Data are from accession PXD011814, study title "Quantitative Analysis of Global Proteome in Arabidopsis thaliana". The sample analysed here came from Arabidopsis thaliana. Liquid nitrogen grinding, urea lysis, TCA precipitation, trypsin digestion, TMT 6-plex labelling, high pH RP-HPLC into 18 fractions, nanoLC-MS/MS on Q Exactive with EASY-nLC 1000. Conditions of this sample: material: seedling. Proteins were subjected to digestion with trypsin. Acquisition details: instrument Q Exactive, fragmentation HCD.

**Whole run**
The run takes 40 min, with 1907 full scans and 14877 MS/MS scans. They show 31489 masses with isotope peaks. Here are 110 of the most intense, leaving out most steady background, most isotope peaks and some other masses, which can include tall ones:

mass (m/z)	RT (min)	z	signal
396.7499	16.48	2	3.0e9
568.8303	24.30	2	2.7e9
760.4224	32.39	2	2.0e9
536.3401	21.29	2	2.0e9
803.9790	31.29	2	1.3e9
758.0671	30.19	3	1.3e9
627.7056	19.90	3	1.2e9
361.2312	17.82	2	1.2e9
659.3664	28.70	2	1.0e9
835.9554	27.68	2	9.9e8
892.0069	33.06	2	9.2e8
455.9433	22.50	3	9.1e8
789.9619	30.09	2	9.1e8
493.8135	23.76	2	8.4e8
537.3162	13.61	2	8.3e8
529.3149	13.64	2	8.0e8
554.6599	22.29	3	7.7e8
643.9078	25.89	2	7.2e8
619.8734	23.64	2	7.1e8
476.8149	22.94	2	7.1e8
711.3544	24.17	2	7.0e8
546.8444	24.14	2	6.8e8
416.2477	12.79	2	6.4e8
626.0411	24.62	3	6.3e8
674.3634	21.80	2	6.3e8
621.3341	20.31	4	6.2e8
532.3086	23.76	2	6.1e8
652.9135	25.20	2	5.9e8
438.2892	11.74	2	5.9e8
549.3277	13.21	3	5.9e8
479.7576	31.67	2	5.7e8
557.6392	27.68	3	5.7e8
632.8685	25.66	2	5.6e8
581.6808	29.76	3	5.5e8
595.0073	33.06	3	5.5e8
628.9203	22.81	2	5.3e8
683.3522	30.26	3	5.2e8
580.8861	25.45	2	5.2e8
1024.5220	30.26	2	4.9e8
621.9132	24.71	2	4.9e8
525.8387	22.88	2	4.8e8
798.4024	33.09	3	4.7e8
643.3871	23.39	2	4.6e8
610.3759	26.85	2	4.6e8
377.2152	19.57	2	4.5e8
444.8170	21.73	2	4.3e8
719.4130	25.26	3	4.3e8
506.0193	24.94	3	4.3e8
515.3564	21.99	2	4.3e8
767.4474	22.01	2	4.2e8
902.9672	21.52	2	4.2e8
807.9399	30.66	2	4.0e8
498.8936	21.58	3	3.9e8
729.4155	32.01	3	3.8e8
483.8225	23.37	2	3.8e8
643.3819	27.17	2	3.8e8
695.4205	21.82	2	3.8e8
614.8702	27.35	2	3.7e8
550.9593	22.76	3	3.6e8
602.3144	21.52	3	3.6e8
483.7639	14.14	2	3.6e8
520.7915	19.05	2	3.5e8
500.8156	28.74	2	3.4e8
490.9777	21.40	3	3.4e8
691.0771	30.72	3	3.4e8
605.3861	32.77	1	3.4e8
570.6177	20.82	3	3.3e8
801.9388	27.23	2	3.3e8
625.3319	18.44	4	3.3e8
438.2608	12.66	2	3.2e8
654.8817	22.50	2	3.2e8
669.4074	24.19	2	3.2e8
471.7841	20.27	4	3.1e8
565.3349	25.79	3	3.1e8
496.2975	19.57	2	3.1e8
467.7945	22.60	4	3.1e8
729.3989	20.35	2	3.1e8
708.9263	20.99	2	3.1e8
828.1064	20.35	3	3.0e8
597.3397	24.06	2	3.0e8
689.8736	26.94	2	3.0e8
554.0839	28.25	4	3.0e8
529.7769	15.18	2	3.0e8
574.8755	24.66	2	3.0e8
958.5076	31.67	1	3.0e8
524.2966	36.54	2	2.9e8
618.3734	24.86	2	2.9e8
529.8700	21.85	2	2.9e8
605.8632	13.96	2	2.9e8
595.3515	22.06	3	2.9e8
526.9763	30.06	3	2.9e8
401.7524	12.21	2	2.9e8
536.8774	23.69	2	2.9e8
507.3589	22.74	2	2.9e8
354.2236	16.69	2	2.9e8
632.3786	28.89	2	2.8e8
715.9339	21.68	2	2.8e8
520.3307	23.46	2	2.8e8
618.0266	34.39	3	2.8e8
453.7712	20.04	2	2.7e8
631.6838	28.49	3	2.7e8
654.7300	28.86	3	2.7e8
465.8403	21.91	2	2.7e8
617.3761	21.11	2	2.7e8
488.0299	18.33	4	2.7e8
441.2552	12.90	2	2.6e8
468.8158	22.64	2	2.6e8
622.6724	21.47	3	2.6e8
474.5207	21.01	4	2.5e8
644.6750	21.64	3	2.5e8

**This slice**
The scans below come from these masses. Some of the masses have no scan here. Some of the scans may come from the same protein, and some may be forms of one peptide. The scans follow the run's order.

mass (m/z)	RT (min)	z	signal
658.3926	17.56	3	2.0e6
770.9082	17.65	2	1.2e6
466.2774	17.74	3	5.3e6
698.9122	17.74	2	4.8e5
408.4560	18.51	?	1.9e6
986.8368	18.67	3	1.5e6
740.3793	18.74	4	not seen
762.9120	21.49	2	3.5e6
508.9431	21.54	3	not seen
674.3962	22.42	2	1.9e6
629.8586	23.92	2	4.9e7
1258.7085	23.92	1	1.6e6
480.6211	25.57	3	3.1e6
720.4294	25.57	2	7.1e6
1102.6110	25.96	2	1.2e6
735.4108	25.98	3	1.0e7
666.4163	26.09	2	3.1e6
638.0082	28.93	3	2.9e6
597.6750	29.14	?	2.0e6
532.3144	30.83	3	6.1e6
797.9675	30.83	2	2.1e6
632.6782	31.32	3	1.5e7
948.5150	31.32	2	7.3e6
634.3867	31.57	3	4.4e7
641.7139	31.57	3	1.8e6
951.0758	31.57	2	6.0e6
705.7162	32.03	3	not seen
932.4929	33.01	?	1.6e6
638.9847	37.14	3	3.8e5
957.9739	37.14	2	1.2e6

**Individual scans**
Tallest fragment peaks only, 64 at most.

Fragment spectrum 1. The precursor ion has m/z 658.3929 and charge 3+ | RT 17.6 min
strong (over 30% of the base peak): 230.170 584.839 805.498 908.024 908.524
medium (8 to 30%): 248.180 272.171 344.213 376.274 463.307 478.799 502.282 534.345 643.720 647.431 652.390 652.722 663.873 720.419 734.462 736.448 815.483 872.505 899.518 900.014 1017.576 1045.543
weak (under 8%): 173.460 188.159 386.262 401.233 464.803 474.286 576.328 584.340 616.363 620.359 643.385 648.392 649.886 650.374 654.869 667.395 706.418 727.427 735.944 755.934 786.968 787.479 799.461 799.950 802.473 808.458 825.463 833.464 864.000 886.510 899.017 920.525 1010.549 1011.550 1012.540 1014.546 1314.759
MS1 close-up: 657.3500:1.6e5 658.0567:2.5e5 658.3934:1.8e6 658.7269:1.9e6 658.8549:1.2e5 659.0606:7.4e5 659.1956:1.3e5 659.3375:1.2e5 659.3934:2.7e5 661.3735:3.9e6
Matched peaks: b7++ = 584.839 | y6+ = 805.498 | tag ion = 230.170 | y10++ = 736.448 | b5++ = 478.799 | prec-NH3+++ = 652.722 | y8+ = 1017.576 | y3+ = 534.345 | b3+ = 502.282 | b9++ = 663.873 | y2+ = 463.307 | prec-H2O+++ = 652.390 | y5+ = 734.462 | b10++ = 720.419 | y1+ = 376.274 | y4+ = 647.431 | y12++ = 815.483 | b1+ = 344.213 | b11++ = 755.934 | b8++ = 620.359 | b2+ = 401.233 | a3+ = 474.286 | y6-H2O+ = 787.479 | b7-NH3++ = 576.328 | PK(+229.16)PDAS internal = 825.463 | PK(+229.16)PD internal = 667.395 | y7+ = 920.525 | y11++ = 786.968 | b9-H2O++ = 654.869
Peptide: (+229.16)-NGTPK(+229.16)PDASIASK(+229.16), 0.99

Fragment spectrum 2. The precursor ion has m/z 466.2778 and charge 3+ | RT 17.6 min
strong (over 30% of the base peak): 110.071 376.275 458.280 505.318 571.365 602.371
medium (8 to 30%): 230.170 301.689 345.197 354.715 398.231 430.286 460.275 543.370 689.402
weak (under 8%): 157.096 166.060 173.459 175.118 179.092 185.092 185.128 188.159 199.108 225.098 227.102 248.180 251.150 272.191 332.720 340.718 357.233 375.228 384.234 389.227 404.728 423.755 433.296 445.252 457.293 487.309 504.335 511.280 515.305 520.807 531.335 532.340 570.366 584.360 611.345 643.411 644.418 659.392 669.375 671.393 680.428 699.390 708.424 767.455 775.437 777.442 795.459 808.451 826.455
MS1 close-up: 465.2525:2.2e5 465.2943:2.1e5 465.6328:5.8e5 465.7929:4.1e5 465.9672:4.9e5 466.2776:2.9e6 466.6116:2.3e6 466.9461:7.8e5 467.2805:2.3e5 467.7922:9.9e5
Matched peaks: b3+ = 571.365 | immonium H = 110.071 | y3+ = 602.371 | b2+ = 458.280 | y1+ = 376.275 | y2+ = 505.318 | b1+ = 345.197 | tag ion = 230.170 | prec-H2O+++ = 460.275 | y4+ = 689.402 | y3++ = 301.689 | a2+ = 430.286 | a3+ = 543.370 | b4++ = 354.715 | b5++ = 398.231 | y5-H2O++ = 404.728 | b4+ = 708.424 | HS internal = 225.098 | a4+ = 680.428 | y2-H2O+ = 487.309 | PE-CO internal = 199.108 | SP-CO internal = 157.096 | y5-H2O+ = 808.451 | y4-H2O+ = 671.393 | b7++ = 511.280 | PE internal = 227.102 | SP internal = 185.092 | b5+ = 795.459 | y5+ = 826.455 | b5-H2O+ = 777.442 | IH internal = 251.150 | a5+ = 767.455 | b5-H2O++ = 389.227 | y3-H2O+ = 584.360
Peptide: (+229.16)-DIIHSPEK(+229.16), 0.99

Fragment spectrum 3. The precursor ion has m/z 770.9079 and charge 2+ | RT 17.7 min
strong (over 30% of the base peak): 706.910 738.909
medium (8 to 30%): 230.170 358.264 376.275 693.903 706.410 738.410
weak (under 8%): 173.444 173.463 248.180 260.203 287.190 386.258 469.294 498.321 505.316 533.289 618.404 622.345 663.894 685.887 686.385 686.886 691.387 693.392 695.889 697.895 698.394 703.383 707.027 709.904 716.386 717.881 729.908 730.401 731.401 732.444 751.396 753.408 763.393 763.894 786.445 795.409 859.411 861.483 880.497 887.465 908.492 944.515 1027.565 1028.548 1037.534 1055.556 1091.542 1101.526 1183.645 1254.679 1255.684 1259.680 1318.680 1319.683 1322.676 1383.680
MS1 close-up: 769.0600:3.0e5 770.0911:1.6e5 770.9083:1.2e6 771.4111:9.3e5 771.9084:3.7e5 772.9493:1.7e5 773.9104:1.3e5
Matched peaks: prec-CH4SO++ = 738.909 | tag ion = 230.170 | a2+ = 358.264 | y1+ = 376.275 | y2+ = 505.316 | b2+ = 386.258 | y4+ = 732.444 | y6-CH4SO+ = 944.515 | y5+ = 861.483 | y3+ = 618.404 | b1+ = 287.190 | b3-CH4SO+ = 469.294 | b3+ = 533.289 | b6-CH4SO+ = 859.411
Peptide: (+229.16)-GVM(+15.99)M(+15.99)ENIEK(+229.16), 0.90

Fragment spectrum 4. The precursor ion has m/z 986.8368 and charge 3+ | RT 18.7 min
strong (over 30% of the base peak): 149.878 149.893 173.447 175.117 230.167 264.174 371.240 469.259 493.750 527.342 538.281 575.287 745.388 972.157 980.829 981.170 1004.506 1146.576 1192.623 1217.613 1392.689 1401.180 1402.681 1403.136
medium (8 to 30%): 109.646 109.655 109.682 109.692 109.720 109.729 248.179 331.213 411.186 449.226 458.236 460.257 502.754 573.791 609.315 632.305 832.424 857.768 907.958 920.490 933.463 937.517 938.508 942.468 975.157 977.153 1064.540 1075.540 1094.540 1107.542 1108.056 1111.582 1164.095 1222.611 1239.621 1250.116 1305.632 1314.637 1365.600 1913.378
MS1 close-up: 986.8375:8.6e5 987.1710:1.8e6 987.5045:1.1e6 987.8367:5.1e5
Matched peaks: y25++ = 1192.623 | prec-NH3+++ = 981.170 | y4++ = 264.174 | b3+ = 575.287 | y4+ = 527.342 | prec-H2O+++ = 980.829 | y3+ = 371.240 | b10+ = 1146.576 | y1+ = 175.117 | b11+ = 1217.613 | tag ion = 230.167 | b8+ = 1004.506 | b27++ = 1392.689 | b5+ = 745.388 | y8++ = 469.259 | y26++ = 1250.116 | y8-NH3+ = 920.490 | b9+ = 1075.540 | y11-NH3+ = 1222.611 | y10-NH3+ = 1094.540 | PPTD internal = 411.186 | b1+ = 331.213 | y27++ = 1314.637 | b2+ = 460.257 | y24++ = 1164.095 | b7+ = 933.463 | b6+ = 832.424 | b4+ = 632.305 | y10+ = 1111.582 | y11+ = 1239.621 | y23++ = 1107.542 | y27-H2O++ = 1305.632 | y19++ = 942.468 | y8+ = 937.517
Peptide: (+229.16)-TEDGLSTAAAASGSTAVQSSPPTDRPVR, 0.99

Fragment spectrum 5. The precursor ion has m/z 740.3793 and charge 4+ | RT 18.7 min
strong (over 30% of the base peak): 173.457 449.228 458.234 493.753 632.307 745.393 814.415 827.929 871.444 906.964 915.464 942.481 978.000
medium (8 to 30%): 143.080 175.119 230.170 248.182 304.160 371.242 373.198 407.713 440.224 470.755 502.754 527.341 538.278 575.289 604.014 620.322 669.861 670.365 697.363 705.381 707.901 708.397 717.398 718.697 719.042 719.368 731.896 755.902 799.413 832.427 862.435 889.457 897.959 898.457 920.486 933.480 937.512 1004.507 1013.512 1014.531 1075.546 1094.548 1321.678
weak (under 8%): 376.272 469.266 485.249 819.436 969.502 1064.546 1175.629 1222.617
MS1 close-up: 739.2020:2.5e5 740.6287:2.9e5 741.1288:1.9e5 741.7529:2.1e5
Same neutral mass as scan 4, at another charge and at about the same time. The peaks in common include scan 4's b8+, b9+, y1+, y3+, y4+, y8+, y8++ and y19++.
Matched peaks: y18++ = 906.964 | y17++ = 871.444 | b4+ = 632.307 | y19++ = 942.481 | y20++ = 978.000 | y16++ = 827.929 | b5+ = 745.393 | b6-H2O+ = 814.415 | b7-H2O+ = 915.464 | b6+ = 832.427 | y4+ = 527.341 | b7+ = 933.480 | y21++ = 1013.512 | y8-NH3+ = 920.486 | b3+ = 575.289 | y1+ = 175.119 | tag ion = 230.170 | y15++ = 799.413 | b8+ = 1004.507 | y14++ = 755.902 | y13++ = 705.381 | y12++ isotope = 670.365 | y12++ = 669.861 | AA internal = 143.080 | a5+ = 717.398 | y12-NH3+ = 1321.678 | y17-H2O++ = 862.435 | y11++ = 620.322 | y10-NH3+ = 1094.548 | y18-NH3++ = 898.457 | y3+ = 371.242 | b9+ = 1075.546 | y8+ = 937.512 | y18-H2O++ = 897.959 | y8++ = 469.266 | y11-NH3+ = 1222.617 | y20-NH3++ = 969.502
Peptide: (+229.16)-TEDGLSTAAAASGSTAVQSSPPTDRPVR, 0.99

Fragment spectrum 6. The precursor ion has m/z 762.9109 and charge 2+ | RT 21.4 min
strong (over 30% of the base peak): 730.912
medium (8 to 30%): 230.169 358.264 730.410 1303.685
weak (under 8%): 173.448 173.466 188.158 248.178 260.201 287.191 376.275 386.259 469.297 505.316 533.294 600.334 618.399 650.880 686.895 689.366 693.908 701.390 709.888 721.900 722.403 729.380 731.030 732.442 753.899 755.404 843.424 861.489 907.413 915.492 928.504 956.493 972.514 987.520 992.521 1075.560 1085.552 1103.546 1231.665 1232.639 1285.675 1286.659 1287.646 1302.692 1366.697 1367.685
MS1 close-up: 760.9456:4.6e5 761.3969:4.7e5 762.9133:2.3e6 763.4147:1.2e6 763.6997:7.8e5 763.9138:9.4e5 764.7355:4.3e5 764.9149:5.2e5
Compared with scan 3, this peptide measures about 15.99 Da lighter. Recurring here: scan 3's b1+, b2+, b3+, y1+, y2+, y3+, y4+ and y5+.
Matched peaks: prec-CH4SO++ = 730.912 | tag ion = 230.169 | a2+ = 358.264 | y1+ = 376.275 | y7-CH4SO+ = 1075.560 | b2+ = 386.259 | y4+ = 732.442 | y2+ = 505.316 | b6-CH4SO+ = 843.424 | b8-CH4SO+ = 1085.552 | y6+ = 992.521 | b1+ = 287.191 | b5-CH4SO+ = 729.380 | y5+ = 861.489 | b3-CH4SO+ = 469.297 | prec-H2O++ = 753.899 | y3+ = 618.399 | b3+ = 533.294 | b4-CH4SO+ = 600.334 | b6+ = 907.413
Peptide: (+229.16)-GVM(+15.99)MENIEK(+229.16), 0.99

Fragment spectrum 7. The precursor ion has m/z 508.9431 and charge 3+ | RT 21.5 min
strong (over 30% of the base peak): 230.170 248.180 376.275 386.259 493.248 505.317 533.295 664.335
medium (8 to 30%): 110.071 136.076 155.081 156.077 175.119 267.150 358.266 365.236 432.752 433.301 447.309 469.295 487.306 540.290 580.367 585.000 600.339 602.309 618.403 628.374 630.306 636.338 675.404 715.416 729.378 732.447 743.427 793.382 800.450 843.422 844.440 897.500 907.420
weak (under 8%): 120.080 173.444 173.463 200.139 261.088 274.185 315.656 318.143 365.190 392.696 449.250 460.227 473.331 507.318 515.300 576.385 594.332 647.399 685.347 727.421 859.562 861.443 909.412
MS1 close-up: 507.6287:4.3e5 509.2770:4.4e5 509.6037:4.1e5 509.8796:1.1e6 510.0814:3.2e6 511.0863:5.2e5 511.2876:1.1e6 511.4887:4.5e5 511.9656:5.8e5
Same neutral mass as scan 6, at another charge and at about the same time. The peaks in common include scan 6's b2+, b3+, b6+, y1+, y2+, y3+ and y4+.
Matched peaks: y2+ = 505.317 | y1+ = 376.275 | b3+ = 533.295 | b2+ = 386.259 | tag ion = 230.170 | b4+ = 664.335 | y4+ = 732.447 | b6+ = 907.420 | y3+ = 618.403 | y2-H2O+ = 487.306 | b6-CH4SO+ = 843.422 | b3-CH4SO+ = 469.295 | b5+ = 793.382 | b4-CH4SO+ = 600.339 | y4-NH3+ = 715.416 | b5-CH4SO+ = 729.378 | a2+ = 358.266 | a4+ = 636.338 | ME internal = 261.088
Peptide: (+229.16)-GVM(+15.99)MENIEK(+229.16), 0.99

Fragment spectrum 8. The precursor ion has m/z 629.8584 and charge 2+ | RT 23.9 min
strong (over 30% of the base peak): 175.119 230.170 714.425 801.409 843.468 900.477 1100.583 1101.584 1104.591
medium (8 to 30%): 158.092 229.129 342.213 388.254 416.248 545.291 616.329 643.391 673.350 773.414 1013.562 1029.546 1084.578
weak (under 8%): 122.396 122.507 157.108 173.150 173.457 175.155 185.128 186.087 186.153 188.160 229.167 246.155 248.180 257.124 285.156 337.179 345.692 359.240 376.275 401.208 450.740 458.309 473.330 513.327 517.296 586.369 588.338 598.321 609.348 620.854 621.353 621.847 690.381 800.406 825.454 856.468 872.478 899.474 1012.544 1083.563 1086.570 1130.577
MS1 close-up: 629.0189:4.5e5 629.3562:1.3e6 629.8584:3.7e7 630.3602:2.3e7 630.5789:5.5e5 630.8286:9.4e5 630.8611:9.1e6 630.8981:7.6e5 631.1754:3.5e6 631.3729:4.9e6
Matched peaks: b5+ = 801.409 | tag ion = 230.170 | b6+ = 900.477 | y1+ = 175.119 | y8+ = 843.468 | y7+ = 714.425 | b2+ = 545.291 | b7+ = 1013.562 | b3+ = 616.329 | b1+ = 416.248 | b4+ = 673.350 | y2-NH3+ = 229.129 | y6+ = 643.391 | a5+ = 773.414 | a1+ = 388.254 | y3-NH3+ = 342.213 | y1-NH3+ = 158.092 | prec-H2O++ isotope = 621.353 | y2+ = 246.155 | a2+ = 517.296 | prec-H2O++ = 620.854 | a6+ = 872.478 | GQ internal = 186.087 | y3+ = 359.240 | y4+ = 458.309 | AGQ internal = 257.124 | LA internal = 185.128 | y8-H2O+ = 825.454 | a3+ = 588.338 | b3-H2O+ = 598.321 | GQV internal = 285.156 | y1-H2O+ = 157.108 | y5+ = 586.369
Peptide: (+229.16)-WEAGQVLAR, 0.99

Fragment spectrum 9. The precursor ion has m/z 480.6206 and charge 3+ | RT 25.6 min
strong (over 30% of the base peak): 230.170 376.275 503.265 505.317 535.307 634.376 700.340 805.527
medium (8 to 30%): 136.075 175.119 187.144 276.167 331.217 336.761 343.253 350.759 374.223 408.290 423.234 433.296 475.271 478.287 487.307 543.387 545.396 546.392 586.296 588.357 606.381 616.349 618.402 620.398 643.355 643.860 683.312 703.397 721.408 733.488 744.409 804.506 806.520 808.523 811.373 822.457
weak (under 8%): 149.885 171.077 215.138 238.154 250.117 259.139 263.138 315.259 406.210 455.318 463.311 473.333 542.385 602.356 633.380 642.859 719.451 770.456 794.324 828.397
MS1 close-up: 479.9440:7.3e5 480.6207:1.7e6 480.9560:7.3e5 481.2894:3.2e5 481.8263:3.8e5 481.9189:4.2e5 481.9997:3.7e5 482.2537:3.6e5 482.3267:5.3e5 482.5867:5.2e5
Matched peaks: y2+ = 505.317 | b3+ = 535.307 | y1+ = 376.275 | tag ion = 230.170 | b4+ = 634.376 | y3+ = 618.402 | b5-H2O+ = 703.397 | a4+ = 606.381 | b5+ = 721.408 | b2+ = 478.287 | y2-H2O+ = 487.307 | b1+ = 331.217 | b6+ = 822.457 | y4+ = 719.451
Peptide: (+229.16)-TFGVSTLEK(+229.16), 0.99

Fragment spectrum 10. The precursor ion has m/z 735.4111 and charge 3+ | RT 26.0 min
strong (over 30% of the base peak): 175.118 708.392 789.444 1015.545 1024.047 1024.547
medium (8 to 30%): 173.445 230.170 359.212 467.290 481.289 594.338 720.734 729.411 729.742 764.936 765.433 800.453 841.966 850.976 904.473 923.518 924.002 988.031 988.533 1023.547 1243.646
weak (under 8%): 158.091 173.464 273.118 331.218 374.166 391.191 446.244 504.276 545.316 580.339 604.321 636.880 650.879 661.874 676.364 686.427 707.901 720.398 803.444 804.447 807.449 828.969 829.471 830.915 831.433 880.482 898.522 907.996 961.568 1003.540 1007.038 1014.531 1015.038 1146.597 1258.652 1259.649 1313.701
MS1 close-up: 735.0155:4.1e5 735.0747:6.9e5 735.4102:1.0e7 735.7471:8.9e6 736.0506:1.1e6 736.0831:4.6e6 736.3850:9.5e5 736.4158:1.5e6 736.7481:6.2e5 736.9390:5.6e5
Matched peaks: b9++ = 708.392 | y1+ = 175.118 | y7+ = 789.444 | b15++ = 1015.545 | b5++ = 481.289 | tag ion = 230.170 | y11+ = 1243.646 | prec-H2O+++ isotope = 729.742 | b7++ = 594.338 | b11++ = 800.453 | b12-H2O++ = 841.966 | b12++ = 850.976 | prec-H2O+++ = 729.411 | b10++ isotope = 765.433 | b10++ = 764.936 | y8+ = 904.473 | b1+ = 359.212 | y6+ = 676.364 | y3+ = 391.191 | b8++ = 650.879 | b2+ = 446.244 | y10+ = 1146.597 | a1+ = 331.218 | y3-NH3+ = 374.166 | y1-NH3+ = 158.091 | y2-NH3+ = 273.118 | y4+ = 504.276 | b5+ = 961.568 | b15-NH3++ = 1007.038
Peptide: (+229.16)-ESGTK(+229.16)PEIDLATITDR, 0.99

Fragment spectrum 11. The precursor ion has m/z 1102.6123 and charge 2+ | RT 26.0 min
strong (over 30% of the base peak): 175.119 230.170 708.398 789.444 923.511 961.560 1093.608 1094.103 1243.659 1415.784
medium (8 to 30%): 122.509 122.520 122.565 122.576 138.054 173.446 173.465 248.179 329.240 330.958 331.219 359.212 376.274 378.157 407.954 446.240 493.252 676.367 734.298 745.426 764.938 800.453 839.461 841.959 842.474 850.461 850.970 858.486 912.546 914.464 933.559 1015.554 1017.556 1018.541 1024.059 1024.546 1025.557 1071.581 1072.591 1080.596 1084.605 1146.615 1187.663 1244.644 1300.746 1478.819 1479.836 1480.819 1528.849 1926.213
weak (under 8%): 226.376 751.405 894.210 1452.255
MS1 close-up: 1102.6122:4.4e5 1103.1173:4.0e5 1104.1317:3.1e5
Same neutral mass as scan 10, in a different charge state and at about the same time. The peaks in common include scan 10's b11++, b12++, b15++, y1+, y6+, y7+, y10+ and y11+.
Matched peaks: y7+ = 789.444 | prec-NH3++ = 1094.103 | y1+ = 175.119 | tag ion = 230.170 | b9+ = 1415.784 | prec-H2O++ = 1093.608 | y11+ = 1243.659 | b5+ = 961.560 | b9++ = 708.398 | y15++ = 923.511 | b12++ = 850.970 | b15++ = 1015.554 | b1+ = 359.212 | b12-H2O++ = 841.959 | b7+ = 1187.663 | b12-NH3++ = 842.474 | b10++ = 764.938 | b2+ = 446.240 | y9+ = 1017.556 | b11++ = 800.453 | b8+ = 1300.746 | b10+ = 1528.849 | a1+ = 331.219 | y6+ = 676.367 | y10+ = 1146.615
Peptide: (+229.16)-ESGTK(+229.16)PEIDLATITDR, 0.99

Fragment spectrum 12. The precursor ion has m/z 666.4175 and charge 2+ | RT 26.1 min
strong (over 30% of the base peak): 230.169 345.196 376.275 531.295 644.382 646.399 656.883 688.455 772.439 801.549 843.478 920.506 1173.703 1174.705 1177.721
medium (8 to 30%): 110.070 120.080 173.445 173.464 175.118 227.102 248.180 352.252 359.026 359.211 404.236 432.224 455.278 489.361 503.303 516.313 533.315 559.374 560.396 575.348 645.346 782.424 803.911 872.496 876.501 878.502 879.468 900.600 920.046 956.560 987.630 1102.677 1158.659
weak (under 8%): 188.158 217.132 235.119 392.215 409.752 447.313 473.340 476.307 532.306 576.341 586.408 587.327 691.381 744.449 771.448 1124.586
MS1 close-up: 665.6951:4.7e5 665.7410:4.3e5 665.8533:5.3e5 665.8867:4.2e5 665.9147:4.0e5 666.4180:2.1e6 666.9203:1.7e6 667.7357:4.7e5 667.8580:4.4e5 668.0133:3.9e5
Matched peaks: tag ion = 230.169 | y1+ = 376.275 | b3+ = 531.295 | b4+ = 644.382 | b5+ = 772.439 | y4+ = 688.455 | b1+ = 345.196 | y5+ = 801.549 | b6+ = 843.478 | y3+ = 560.396 | b2+ = 432.224 | b7+ = 956.560 | y2+ = 489.361 | y7+ = 987.630 | a3+ = 503.303 | a2+ = 404.236 | y6+ = 900.600 | a5+ = 744.449
Peptide: (+229.16)-DSVIQALK(+229.16), 0.99

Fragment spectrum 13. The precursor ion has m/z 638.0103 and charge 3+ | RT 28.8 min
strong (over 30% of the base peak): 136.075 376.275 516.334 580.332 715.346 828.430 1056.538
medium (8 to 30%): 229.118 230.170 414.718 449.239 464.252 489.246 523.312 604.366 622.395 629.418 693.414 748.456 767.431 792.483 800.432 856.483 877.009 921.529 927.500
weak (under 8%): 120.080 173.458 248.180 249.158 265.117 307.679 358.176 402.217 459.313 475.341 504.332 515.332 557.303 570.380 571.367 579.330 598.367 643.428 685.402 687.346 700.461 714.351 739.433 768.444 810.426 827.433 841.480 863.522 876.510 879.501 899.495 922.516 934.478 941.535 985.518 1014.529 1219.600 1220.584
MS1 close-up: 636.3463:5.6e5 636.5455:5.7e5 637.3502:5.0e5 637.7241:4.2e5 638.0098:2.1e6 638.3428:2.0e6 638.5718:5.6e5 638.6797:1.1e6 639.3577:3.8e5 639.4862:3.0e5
Matched peaks: b5+ = 715.346 | b6+ = 828.430 | y3-CH4SO+ = 516.334 | y3+ = 580.332 | b8+ = 1056.538 | immonium Y = 136.075 | y1+ = 376.275 | tag ion = 230.170 | b7+ = 927.500 | y4-CH4SO+ = 629.418 | y4+ = 693.414 | a6+ = 800.432 | y5-CH4SO+ = 792.483 | b3+ = 489.246 | VE internal = 229.118 | y2+ = 523.312 | y5+ = 856.483 | b9+ = 1219.600 | a5+ = 687.346 | b2+ = 402.217 | y2-CH4SO+ = 459.313 | y6+ = 985.518 | a7+ = 899.495 | b6-H2O+ = 810.426
Peptide: (+229.16)-GDSPELVEYIGM(+15.99)K(+229.16), 0.99

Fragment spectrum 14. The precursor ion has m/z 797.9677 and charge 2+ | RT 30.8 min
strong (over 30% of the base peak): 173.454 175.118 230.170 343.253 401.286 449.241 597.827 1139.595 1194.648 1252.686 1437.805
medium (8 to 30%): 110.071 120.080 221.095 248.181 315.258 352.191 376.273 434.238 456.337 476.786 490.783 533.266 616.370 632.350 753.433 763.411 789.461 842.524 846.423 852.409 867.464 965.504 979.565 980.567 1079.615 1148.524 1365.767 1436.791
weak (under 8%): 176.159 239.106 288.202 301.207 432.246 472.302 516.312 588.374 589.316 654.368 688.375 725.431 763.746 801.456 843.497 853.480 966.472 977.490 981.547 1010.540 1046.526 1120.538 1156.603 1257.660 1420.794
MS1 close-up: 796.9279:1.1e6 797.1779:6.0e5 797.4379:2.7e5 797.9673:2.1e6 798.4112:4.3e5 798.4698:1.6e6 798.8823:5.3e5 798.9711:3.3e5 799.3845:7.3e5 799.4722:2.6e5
Matched peaks: tag ion = 230.170 | y3+ = 401.286 | y10+ = 1252.686 | b8++ = 597.827 | b1+ = 343.253 | y1+ = 175.118 | b8+ = 1194.648 | y9+ = 1139.595 | a1+ = 315.258 | b5++ = 434.238 | y8+ isotope = 980.567 | b2+ = 456.337 | y8+ = 979.565 | b3+ = 616.370 | b6++ = 490.783 | b5+ = 867.464 | b7+ = 1079.615 | b4+ = 753.433 | immonium H = 110.071 | a3+ = 588.374 | y4+ = 516.312 | y2+ = 288.202 | b8-NH3++ = 589.316 | a4+ = 725.431 | b9++ = 654.368
Peptide: (+229.16)-IIC(+57.02)HNLVDLLR, 0.99

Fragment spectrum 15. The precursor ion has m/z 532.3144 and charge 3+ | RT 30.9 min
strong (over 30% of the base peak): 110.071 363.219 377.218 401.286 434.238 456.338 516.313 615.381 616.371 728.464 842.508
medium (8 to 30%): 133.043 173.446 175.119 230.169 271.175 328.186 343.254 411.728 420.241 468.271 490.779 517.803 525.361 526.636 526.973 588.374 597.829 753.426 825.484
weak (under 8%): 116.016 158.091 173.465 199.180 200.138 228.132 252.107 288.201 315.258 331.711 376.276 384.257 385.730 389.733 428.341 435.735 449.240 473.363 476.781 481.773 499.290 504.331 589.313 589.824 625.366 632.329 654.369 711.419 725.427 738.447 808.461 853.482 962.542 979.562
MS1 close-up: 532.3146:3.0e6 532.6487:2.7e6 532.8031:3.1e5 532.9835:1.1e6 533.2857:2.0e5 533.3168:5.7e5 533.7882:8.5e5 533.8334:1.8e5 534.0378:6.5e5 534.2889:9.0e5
Same neutral mass as scan 14, in a different charge state and at about the same time. Recurring here: that scan's b6++, b8++, b9++, y1+, y2+, y3+, y4+ and y8+.
Matched peaks: b3+ = 616.371 | immonium H = 110.071 | b5++ = 434.238 | y5+ = 615.381 | y7+ = 842.508 | b2+ = 456.338 | y6+ = 728.464 | y4+ = 516.313 | y3+ = 401.286 | b4++ = 377.218 | y1+ = 175.119 | b1+ = 343.254 | a3+ = 588.374 | b6++ = 490.779 | y7-NH3+ = 825.484 | prec-NH3+++ isotope = 526.973 | immonium C(cam) = 133.043 | prec-NH3+++ = 526.636 | tag ion = 230.169 | b8++ = 597.829 | b4+ = 753.426 | LVD internal = 328.186 | y2-NH3+ = 271.175 | y8+ = 979.562 | NL-CO internal = 200.138 | b8-NH3++ = 589.313 | a1+ = 315.258 | y1-NH3+ = 158.091 | y4-NH3+ = 499.290 | HN internal = 252.107 | b6-H2O++ = 481.773 | a2+ = 428.341 | b6-H2O+ = 962.542 | a4+ = 725.427 | b9++ = 654.369 | NL internal = 228.132 | y2+ = 288.201 | y3-NH3+ = 384.257
Peptide: (+229.16)-IIC(+57.02)HNLVDLLR, 0.99

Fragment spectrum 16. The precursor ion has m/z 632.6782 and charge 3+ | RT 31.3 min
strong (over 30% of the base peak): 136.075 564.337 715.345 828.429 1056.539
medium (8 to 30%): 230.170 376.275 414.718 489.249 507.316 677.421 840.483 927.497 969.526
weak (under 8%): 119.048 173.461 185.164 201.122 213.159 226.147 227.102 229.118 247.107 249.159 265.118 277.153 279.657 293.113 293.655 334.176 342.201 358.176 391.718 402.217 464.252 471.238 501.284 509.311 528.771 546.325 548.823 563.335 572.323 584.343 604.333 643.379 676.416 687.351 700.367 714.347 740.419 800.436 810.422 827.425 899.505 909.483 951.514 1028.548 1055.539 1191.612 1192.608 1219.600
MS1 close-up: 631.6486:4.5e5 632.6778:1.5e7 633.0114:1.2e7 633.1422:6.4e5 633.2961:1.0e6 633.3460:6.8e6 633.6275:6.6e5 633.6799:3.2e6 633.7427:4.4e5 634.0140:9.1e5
Relative to scan 13, this peptide measures about 16.00 Da lighter. Shared peaks include that scan's b2+, b3+, b5+, b6+, b7+, b8+, b9+ and y1+. Shifted by that mass: scan 13's y2+ to 507.316, y3+ to 564.337, y4+ to 677.421, y5+ to 840.483, y6+ to 969.526.
Matched peaks: y3+ = 564.337 | b5+ = 715.345 | b6+ = 828.429 | b8+ = 1056.539 | immonium Y = 136.075 | y4+ = 677.421 | y1+ = 376.275 | y2+ = 507.316 | b7+ = 927.497 | y5+ = 840.483 | tag ion = 230.170 | b3+ = 489.249 | y6+ = 969.526 | a6+ = 800.436 | VE internal = 229.118 | b9+ = 1219.600 | b2+ = 402.217 | YI-CO internal = 249.159 | a5+ = 687.351 | EY-CO internal = 265.118 | a8+ = 1028.548 | a7+ = 899.505 | EY internal = 293.113 | y6-H2O+ = 951.514 | ELV internal = 342.201 | b6-H2O+ = 810.422 | LV internal = 213.159 | b3-H2O+ = 471.238 | LV-CO internal = 185.164 | b7-H2O+ = 909.483 | a9+ isotope = 1192.608 | YIG internal = 334.176 | a9+ = 1191.612 | VE-CO internal = 201.122 | y3-H2O+ = 546.325 | YI internal = 277.153 | PE internal = 227.102
Peptide: (+229.16)-GDSPELVEYIGMK(+229.16), 0.99

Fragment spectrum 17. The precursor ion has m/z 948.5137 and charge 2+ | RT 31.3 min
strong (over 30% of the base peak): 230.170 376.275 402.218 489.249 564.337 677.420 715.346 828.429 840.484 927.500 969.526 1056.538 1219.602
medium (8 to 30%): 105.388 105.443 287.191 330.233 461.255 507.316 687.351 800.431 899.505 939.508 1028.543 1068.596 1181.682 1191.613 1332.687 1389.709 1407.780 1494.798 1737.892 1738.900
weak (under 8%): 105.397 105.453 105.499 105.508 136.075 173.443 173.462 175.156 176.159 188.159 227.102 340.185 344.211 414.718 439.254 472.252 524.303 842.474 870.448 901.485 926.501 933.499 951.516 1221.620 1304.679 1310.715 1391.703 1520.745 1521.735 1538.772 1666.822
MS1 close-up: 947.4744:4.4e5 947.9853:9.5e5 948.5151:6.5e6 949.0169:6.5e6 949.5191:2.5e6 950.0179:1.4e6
Same neutral mass as scan 16, in a different charge state and at about the same time. Recurring here: scan 16's b8+, b9+, y1+, y2+, y3+, y4+, y5+ and y6+.
Matched peaks: b2+ = 402.218 | y3+ = 564.337 | tag ion = 230.170 | b6+ = 828.429 | b8+ = 1056.538 | b5+ = 715.346 | y1+ = 376.275 | b7+ = 927.500 | b3+ = 489.249 | b9+ = 1219.602 | y6+ = 969.526 | y5+ = 840.484 | y4+ = 677.420 | prec-H2O++ = 939.508 | y7+ = 1068.596 | y10+ = 1407.780 | b10+ = 1332.687 | y2+ = 507.316 | a3+ = 461.255 | y11+ = 1494.798 | a6+ = 800.431 | y8+ = 1181.682 | a5+ = 687.351 | b11+ = 1389.709 | a7+ = 899.505 | a9+ = 1191.613 | b1+ = 287.191 | a8+ = 1028.543 | b12+ isotope = 1521.735 | b12+ = 1520.745 | immonium Y = 136.075 | PELV internal = 439.254 | PEL internal = 340.185 | PE internal = 227.102 | y6-H2O+ = 951.516 | y9+ = 1310.715
Peptide: (+229.16)-GDSPELVEYIGMK(+229.16), 0.99

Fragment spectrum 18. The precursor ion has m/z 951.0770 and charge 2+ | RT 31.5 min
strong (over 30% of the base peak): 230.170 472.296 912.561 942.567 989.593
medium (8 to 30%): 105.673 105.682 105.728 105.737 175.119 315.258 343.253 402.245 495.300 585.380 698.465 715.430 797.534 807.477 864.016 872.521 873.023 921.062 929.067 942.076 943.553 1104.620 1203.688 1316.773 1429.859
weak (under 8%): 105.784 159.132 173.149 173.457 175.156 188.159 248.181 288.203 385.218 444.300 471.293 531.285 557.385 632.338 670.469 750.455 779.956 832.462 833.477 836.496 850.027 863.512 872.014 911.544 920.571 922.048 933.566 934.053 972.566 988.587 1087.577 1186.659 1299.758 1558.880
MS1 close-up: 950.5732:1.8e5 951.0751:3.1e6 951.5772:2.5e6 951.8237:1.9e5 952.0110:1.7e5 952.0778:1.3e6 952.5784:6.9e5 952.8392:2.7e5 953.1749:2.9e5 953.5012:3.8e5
Matched peaks: prec-NH3++ = 942.567 | y6+ = 989.593 | tag ion = 230.170 | b6+ = 912.561 | b2+ = 472.296 | b3+ = 585.380 | prec-H2O++ = 942.076 | b4+ = 698.465 | b1+ = 343.253 | y6++ = 495.300 | y8+ = 1203.688 | a1+ = 315.258 | y1+ = 175.119 | y7+ = 1104.620 | y9+ = 1316.773 | y3+ = 402.245 | b5+ = 797.534 | b11++ = 864.016 | y10++ = 715.430 | y10+ = 1429.859 | b10++ = 807.477 | y11++ = 779.956 | a2+ = 444.300 | y6-NH3+ = 972.566 | y5+ = 632.338 | a3+ = 557.385 | y2+ = 288.203 | b9++ = 750.455 | y4+ = 531.285 | y11+ = 1558.880 | a4+ = 670.469 | y3-NH3+ = 385.218 | y9-NH3+ = 1299.758 | y8-NH3+ = 1186.659
Peptide: (+229.16)-IELLVDK(+229.16)TENLR, 0.99

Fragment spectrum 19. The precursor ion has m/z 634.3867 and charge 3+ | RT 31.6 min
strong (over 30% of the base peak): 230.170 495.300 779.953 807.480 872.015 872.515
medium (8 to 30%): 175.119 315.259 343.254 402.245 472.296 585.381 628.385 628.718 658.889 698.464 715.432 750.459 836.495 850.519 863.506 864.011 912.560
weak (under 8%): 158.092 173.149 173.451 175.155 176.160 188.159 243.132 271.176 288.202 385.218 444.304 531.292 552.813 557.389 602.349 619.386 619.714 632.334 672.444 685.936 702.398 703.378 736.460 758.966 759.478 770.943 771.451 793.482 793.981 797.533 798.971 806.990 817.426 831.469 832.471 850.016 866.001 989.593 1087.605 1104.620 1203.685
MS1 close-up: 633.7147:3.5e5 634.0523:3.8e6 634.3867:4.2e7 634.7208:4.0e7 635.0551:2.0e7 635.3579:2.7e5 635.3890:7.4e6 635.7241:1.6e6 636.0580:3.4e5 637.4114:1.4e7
Same neutral mass as scan 18, at another charge and at about the same time. Recurring here: scan 18's y4+, y5+, y6+, y6++, y7+, y8+, y10++ and y11++.
Matched peaks: y6++ = 495.300 | tag ion = 230.170 | b10++ = 807.480 | y11++ = 779.953 | y1+ = 175.119 | b6+ = 912.560 | b3+ = 585.381 | b4+ = 698.464 | b2+ = 472.296 | b9++ = 750.459 | b1+ = 343.254 | y10++ = 715.432 | prec-H2O+++ isotope = 628.718 | y3+ = 402.245 | a1+ = 315.259 | prec-H2O+++ = 628.385 | y9++ = 658.889 | b5+ = 797.533 | b8++ = 685.936 | y8++ = 602.349 | y7+ = 1104.620 | y5+ = 632.334 | y7++ = 552.813 | y8+ = 1203.685 | y6+ = 989.593 | y2+ = 288.202 | y3-NH3+ = 385.218 | y1-NH3+ = 158.092 | y2-NH3+ = 271.176 | y11-H2O++ = 770.943 | a2+ = 444.304 | a3+ = 557.389 | y4+ = 531.292 | K(+229.16)TEN internal = 702.398 | EL internal = 243.132 | DK(+229.16)TE internal = 703.378 | b10-NH3++ = 798.971
Peptide: (+229.16)-IELLVDK(+229.16)TENLR, 0.99

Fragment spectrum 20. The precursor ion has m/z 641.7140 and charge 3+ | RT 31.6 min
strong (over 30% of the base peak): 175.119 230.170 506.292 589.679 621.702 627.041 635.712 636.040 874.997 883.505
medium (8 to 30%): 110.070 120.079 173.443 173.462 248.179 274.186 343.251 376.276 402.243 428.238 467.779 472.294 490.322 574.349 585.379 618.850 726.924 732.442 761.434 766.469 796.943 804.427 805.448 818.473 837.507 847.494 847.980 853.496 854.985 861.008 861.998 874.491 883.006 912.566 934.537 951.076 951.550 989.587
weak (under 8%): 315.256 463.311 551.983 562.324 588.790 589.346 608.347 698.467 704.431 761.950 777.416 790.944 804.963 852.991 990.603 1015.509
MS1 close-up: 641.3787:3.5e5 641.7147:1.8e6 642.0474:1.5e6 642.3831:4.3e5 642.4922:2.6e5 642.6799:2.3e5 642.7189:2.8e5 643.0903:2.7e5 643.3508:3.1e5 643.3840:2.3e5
Compared with scan 18, the neutral mass is about 21.98 Da heavier. The peaks in common include scan 18's b1+, b2+, b3+, b4+, y1+, y3+ and y6+. Moved by the same mass, divided by the ion's charge: that scan's b6+ to 934.537, b9++ to 761.434, b10++ to 818.473, b11++ to 874.997, y11++ to 790.944.
Matched peaks: prec-NH3+++ = 636.040 | prec-H2O+++ = 635.712 | b11++ = 874.997 | tag ion = 230.170 | y1+ = 175.119 | b10++ = 818.473 | y6+ = 989.587 | b6+ = 934.537 | b1+ = 343.251 | b9++ = 761.434 | y3+ = 402.243 | b3+ = 585.379 | b2+ = 472.294 | y11++ = 790.944 | b4+ = 698.467 | a1+ = 315.256
Peptide: (+229.16)-IELLVDK(+229.16)TENLR with a sodium ion in place of a proton (+21.982 Da); the site is not settled, 0.90

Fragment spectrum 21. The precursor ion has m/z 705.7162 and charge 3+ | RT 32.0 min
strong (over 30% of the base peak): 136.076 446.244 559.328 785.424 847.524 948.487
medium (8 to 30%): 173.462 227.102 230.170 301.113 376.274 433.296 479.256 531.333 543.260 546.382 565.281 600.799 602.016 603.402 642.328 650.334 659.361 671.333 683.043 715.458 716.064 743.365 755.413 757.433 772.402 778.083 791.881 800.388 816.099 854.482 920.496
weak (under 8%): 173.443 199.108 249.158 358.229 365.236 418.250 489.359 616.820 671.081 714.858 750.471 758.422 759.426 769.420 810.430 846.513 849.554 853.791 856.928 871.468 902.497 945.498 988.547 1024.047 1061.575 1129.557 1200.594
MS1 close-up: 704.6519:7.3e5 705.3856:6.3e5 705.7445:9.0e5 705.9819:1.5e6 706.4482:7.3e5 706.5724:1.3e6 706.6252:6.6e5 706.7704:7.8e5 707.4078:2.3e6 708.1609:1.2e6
Matched peaks: none made
Peptide: unknown

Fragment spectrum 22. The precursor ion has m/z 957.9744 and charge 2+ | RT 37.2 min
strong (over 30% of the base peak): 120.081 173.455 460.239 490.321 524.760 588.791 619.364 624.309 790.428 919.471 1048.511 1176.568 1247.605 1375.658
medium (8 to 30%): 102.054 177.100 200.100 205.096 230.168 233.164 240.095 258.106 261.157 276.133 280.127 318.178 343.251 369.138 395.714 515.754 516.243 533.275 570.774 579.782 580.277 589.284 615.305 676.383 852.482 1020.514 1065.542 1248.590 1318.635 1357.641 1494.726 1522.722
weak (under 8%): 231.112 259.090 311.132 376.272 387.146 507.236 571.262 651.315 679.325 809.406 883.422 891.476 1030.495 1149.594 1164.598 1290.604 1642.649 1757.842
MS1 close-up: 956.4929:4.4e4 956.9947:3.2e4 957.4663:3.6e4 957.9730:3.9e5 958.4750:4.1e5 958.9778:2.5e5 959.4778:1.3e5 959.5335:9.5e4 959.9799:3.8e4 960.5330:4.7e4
Matched peaks: b7+ = 1048.511 | b6+ = 919.471 | immonium F = 120.081 | b5+ = 790.428 | b8+ = 1176.568 | b3+ = 619.364 | b11+ = 1375.658 | b9+ = 1247.605 | b2+ = 490.321 | GF internal = 205.096 | FL-CO internal = 233.164 | b4+ = 676.383 | b10+ = 1318.635 | y3+ = 280.127 | FL internal = 261.157 | b1+ = 343.251 | EQ internal = 258.106 | EQ-H2O internal = 240.095 | GFL internal = 318.178 | a7+ = 1020.514 | tag ion = 230.168 | EEQ-H2O internal = 369.138 | GF-CO internal = 177.100 | QA internal = 200.100 | b12+ = 1522.722 | immonium E = 102.054 | b11-H2O+ = 1357.641 | AGF internal = 276.133 | b7-H2O+ = 1030.495 | EE internal = 259.090 | a6+ = 891.476 | EEQ internal = 387.146
Peptide: (+229.16)-LFEGNEEQAAGFLFGG, 0.99

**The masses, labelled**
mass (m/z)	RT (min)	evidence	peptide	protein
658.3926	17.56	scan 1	(+229.16)-NGTPK(+229.16)PDASIASK(+229.16)	REC1
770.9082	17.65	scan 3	(+229.16)-GVM(+15.99)M(+15.99)ENIEK(+229.16)	VAMP721 (or a close relative)
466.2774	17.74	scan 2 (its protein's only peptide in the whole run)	(+229.16)-DIIHSPEK(+229.16)	CXE7 (rests on one peptide)
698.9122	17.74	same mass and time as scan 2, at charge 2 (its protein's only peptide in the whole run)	(+229.16)-DIIHSPEK(+229.16)	CXE7 (rests on one peptide)
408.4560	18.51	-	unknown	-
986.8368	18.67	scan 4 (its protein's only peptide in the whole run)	(+229.16)-TEDGLSTAAAASGSTAVQSSPPTDRPVR	CCT1 (rests on one peptide)
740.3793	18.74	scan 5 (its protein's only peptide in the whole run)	(+229.16)-TEDGLSTAAAASGSTAVQSSPPTDRPVR	CCT1 (rests on one peptide)
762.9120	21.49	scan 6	(+229.16)-GVM(+15.99)MENIEK(+229.16)	VAMP721 (or a close relative)
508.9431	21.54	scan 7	(+229.16)-GVM(+15.99)MENIEK(+229.16)	VAMP721 (or a close relative)
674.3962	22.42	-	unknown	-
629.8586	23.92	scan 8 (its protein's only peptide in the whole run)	(+229.16)-WEAGQVLAR	MPA1 (rests on one peptide)
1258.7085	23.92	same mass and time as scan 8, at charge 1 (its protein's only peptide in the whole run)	(+229.16)-WEAGQVLAR	MPA1 (rests on one peptide)
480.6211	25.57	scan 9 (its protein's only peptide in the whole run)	(+229.16)-TFGVSTLEK(+229.16)	AHA11 (rests on one peptide)
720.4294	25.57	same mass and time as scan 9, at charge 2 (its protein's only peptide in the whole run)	(+229.16)-TFGVSTLEK(+229.16)	AHA11 (rests on one peptide)
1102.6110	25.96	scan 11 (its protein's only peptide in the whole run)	(+229.16)-ESGTK(+229.16)PEIDLATITDR	GID8 (rests on one peptide)
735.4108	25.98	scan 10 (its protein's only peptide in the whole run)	(+229.16)-ESGTK(+229.16)PEIDLATITDR	GID8 (rests on one peptide)
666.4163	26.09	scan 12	(+229.16)-DSVIQALK(+229.16)	DDI1
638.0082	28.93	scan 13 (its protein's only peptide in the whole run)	(+229.16)-GDSPELVEYIGM(+15.99)K(+229.16)	NAD(P)-binding Rossmann-fold superfamily protein (F4JRN8) (rests on one peptide)
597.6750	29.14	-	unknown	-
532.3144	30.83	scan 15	(+229.16)-IIC(+57.02)HNLVDLLR	REC1
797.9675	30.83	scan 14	(+229.16)-IIC(+57.02)HNLVDLLR	REC1
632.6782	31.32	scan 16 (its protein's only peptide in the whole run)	(+229.16)-GDSPELVEYIGMK(+229.16)	NAD(P)-binding Rossmann-fold superfamily protein (F4JRN8) (rests on one peptide)
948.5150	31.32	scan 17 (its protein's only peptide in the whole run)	(+229.16)-GDSPELVEYIGMK(+229.16)	NAD(P)-binding Rossmann-fold superfamily protein (F4JRN8) (rests on one peptide)
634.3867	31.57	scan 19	(+229.16)-IELLVDK(+229.16)TENLR	VAMP721 (or a close relative)
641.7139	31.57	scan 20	(+229.16)-IELLVDK(+229.16)TENLR and a sodium ion in place of a proton (+21.982 Da), position not fixed by the fragments	VAMP721 (or a close relative)
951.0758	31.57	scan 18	(+229.16)-IELLVDK(+229.16)TENLR	VAMP721 (or a close relative)
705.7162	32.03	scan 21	unknown	-
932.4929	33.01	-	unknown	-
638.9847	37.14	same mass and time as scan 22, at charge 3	(+229.16)-LFEGNEEQAAGFLFGG	DDI1
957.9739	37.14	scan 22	(+229.16)-LFEGNEEQAAGFLFGG	DDI1

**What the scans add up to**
- Scans 1, 14 and 15: 2 peptides of Protein REDUCED CHLOROPLAST COVERAGE 1 (REC1, F4HS99). These scans cover residues 240-250 and 1112-1124 of its 1797 residues.
- Scans 3, 6, 7, 18, 19 and 20: 2 peptides of Vesicle-associated membrane protein 721 (VAMP721, Q9ZTW3). These scans cover residues 143-151 and 159-170 of its 219 residues. Each could also come from a close relative.
- Scans 12 and 22: 2 peptides of Protein DNA-DAMAGE INDUCIBLE 1 (DDI1, Q1EBV4). These scans cover residues 391-414 of its 414 residues.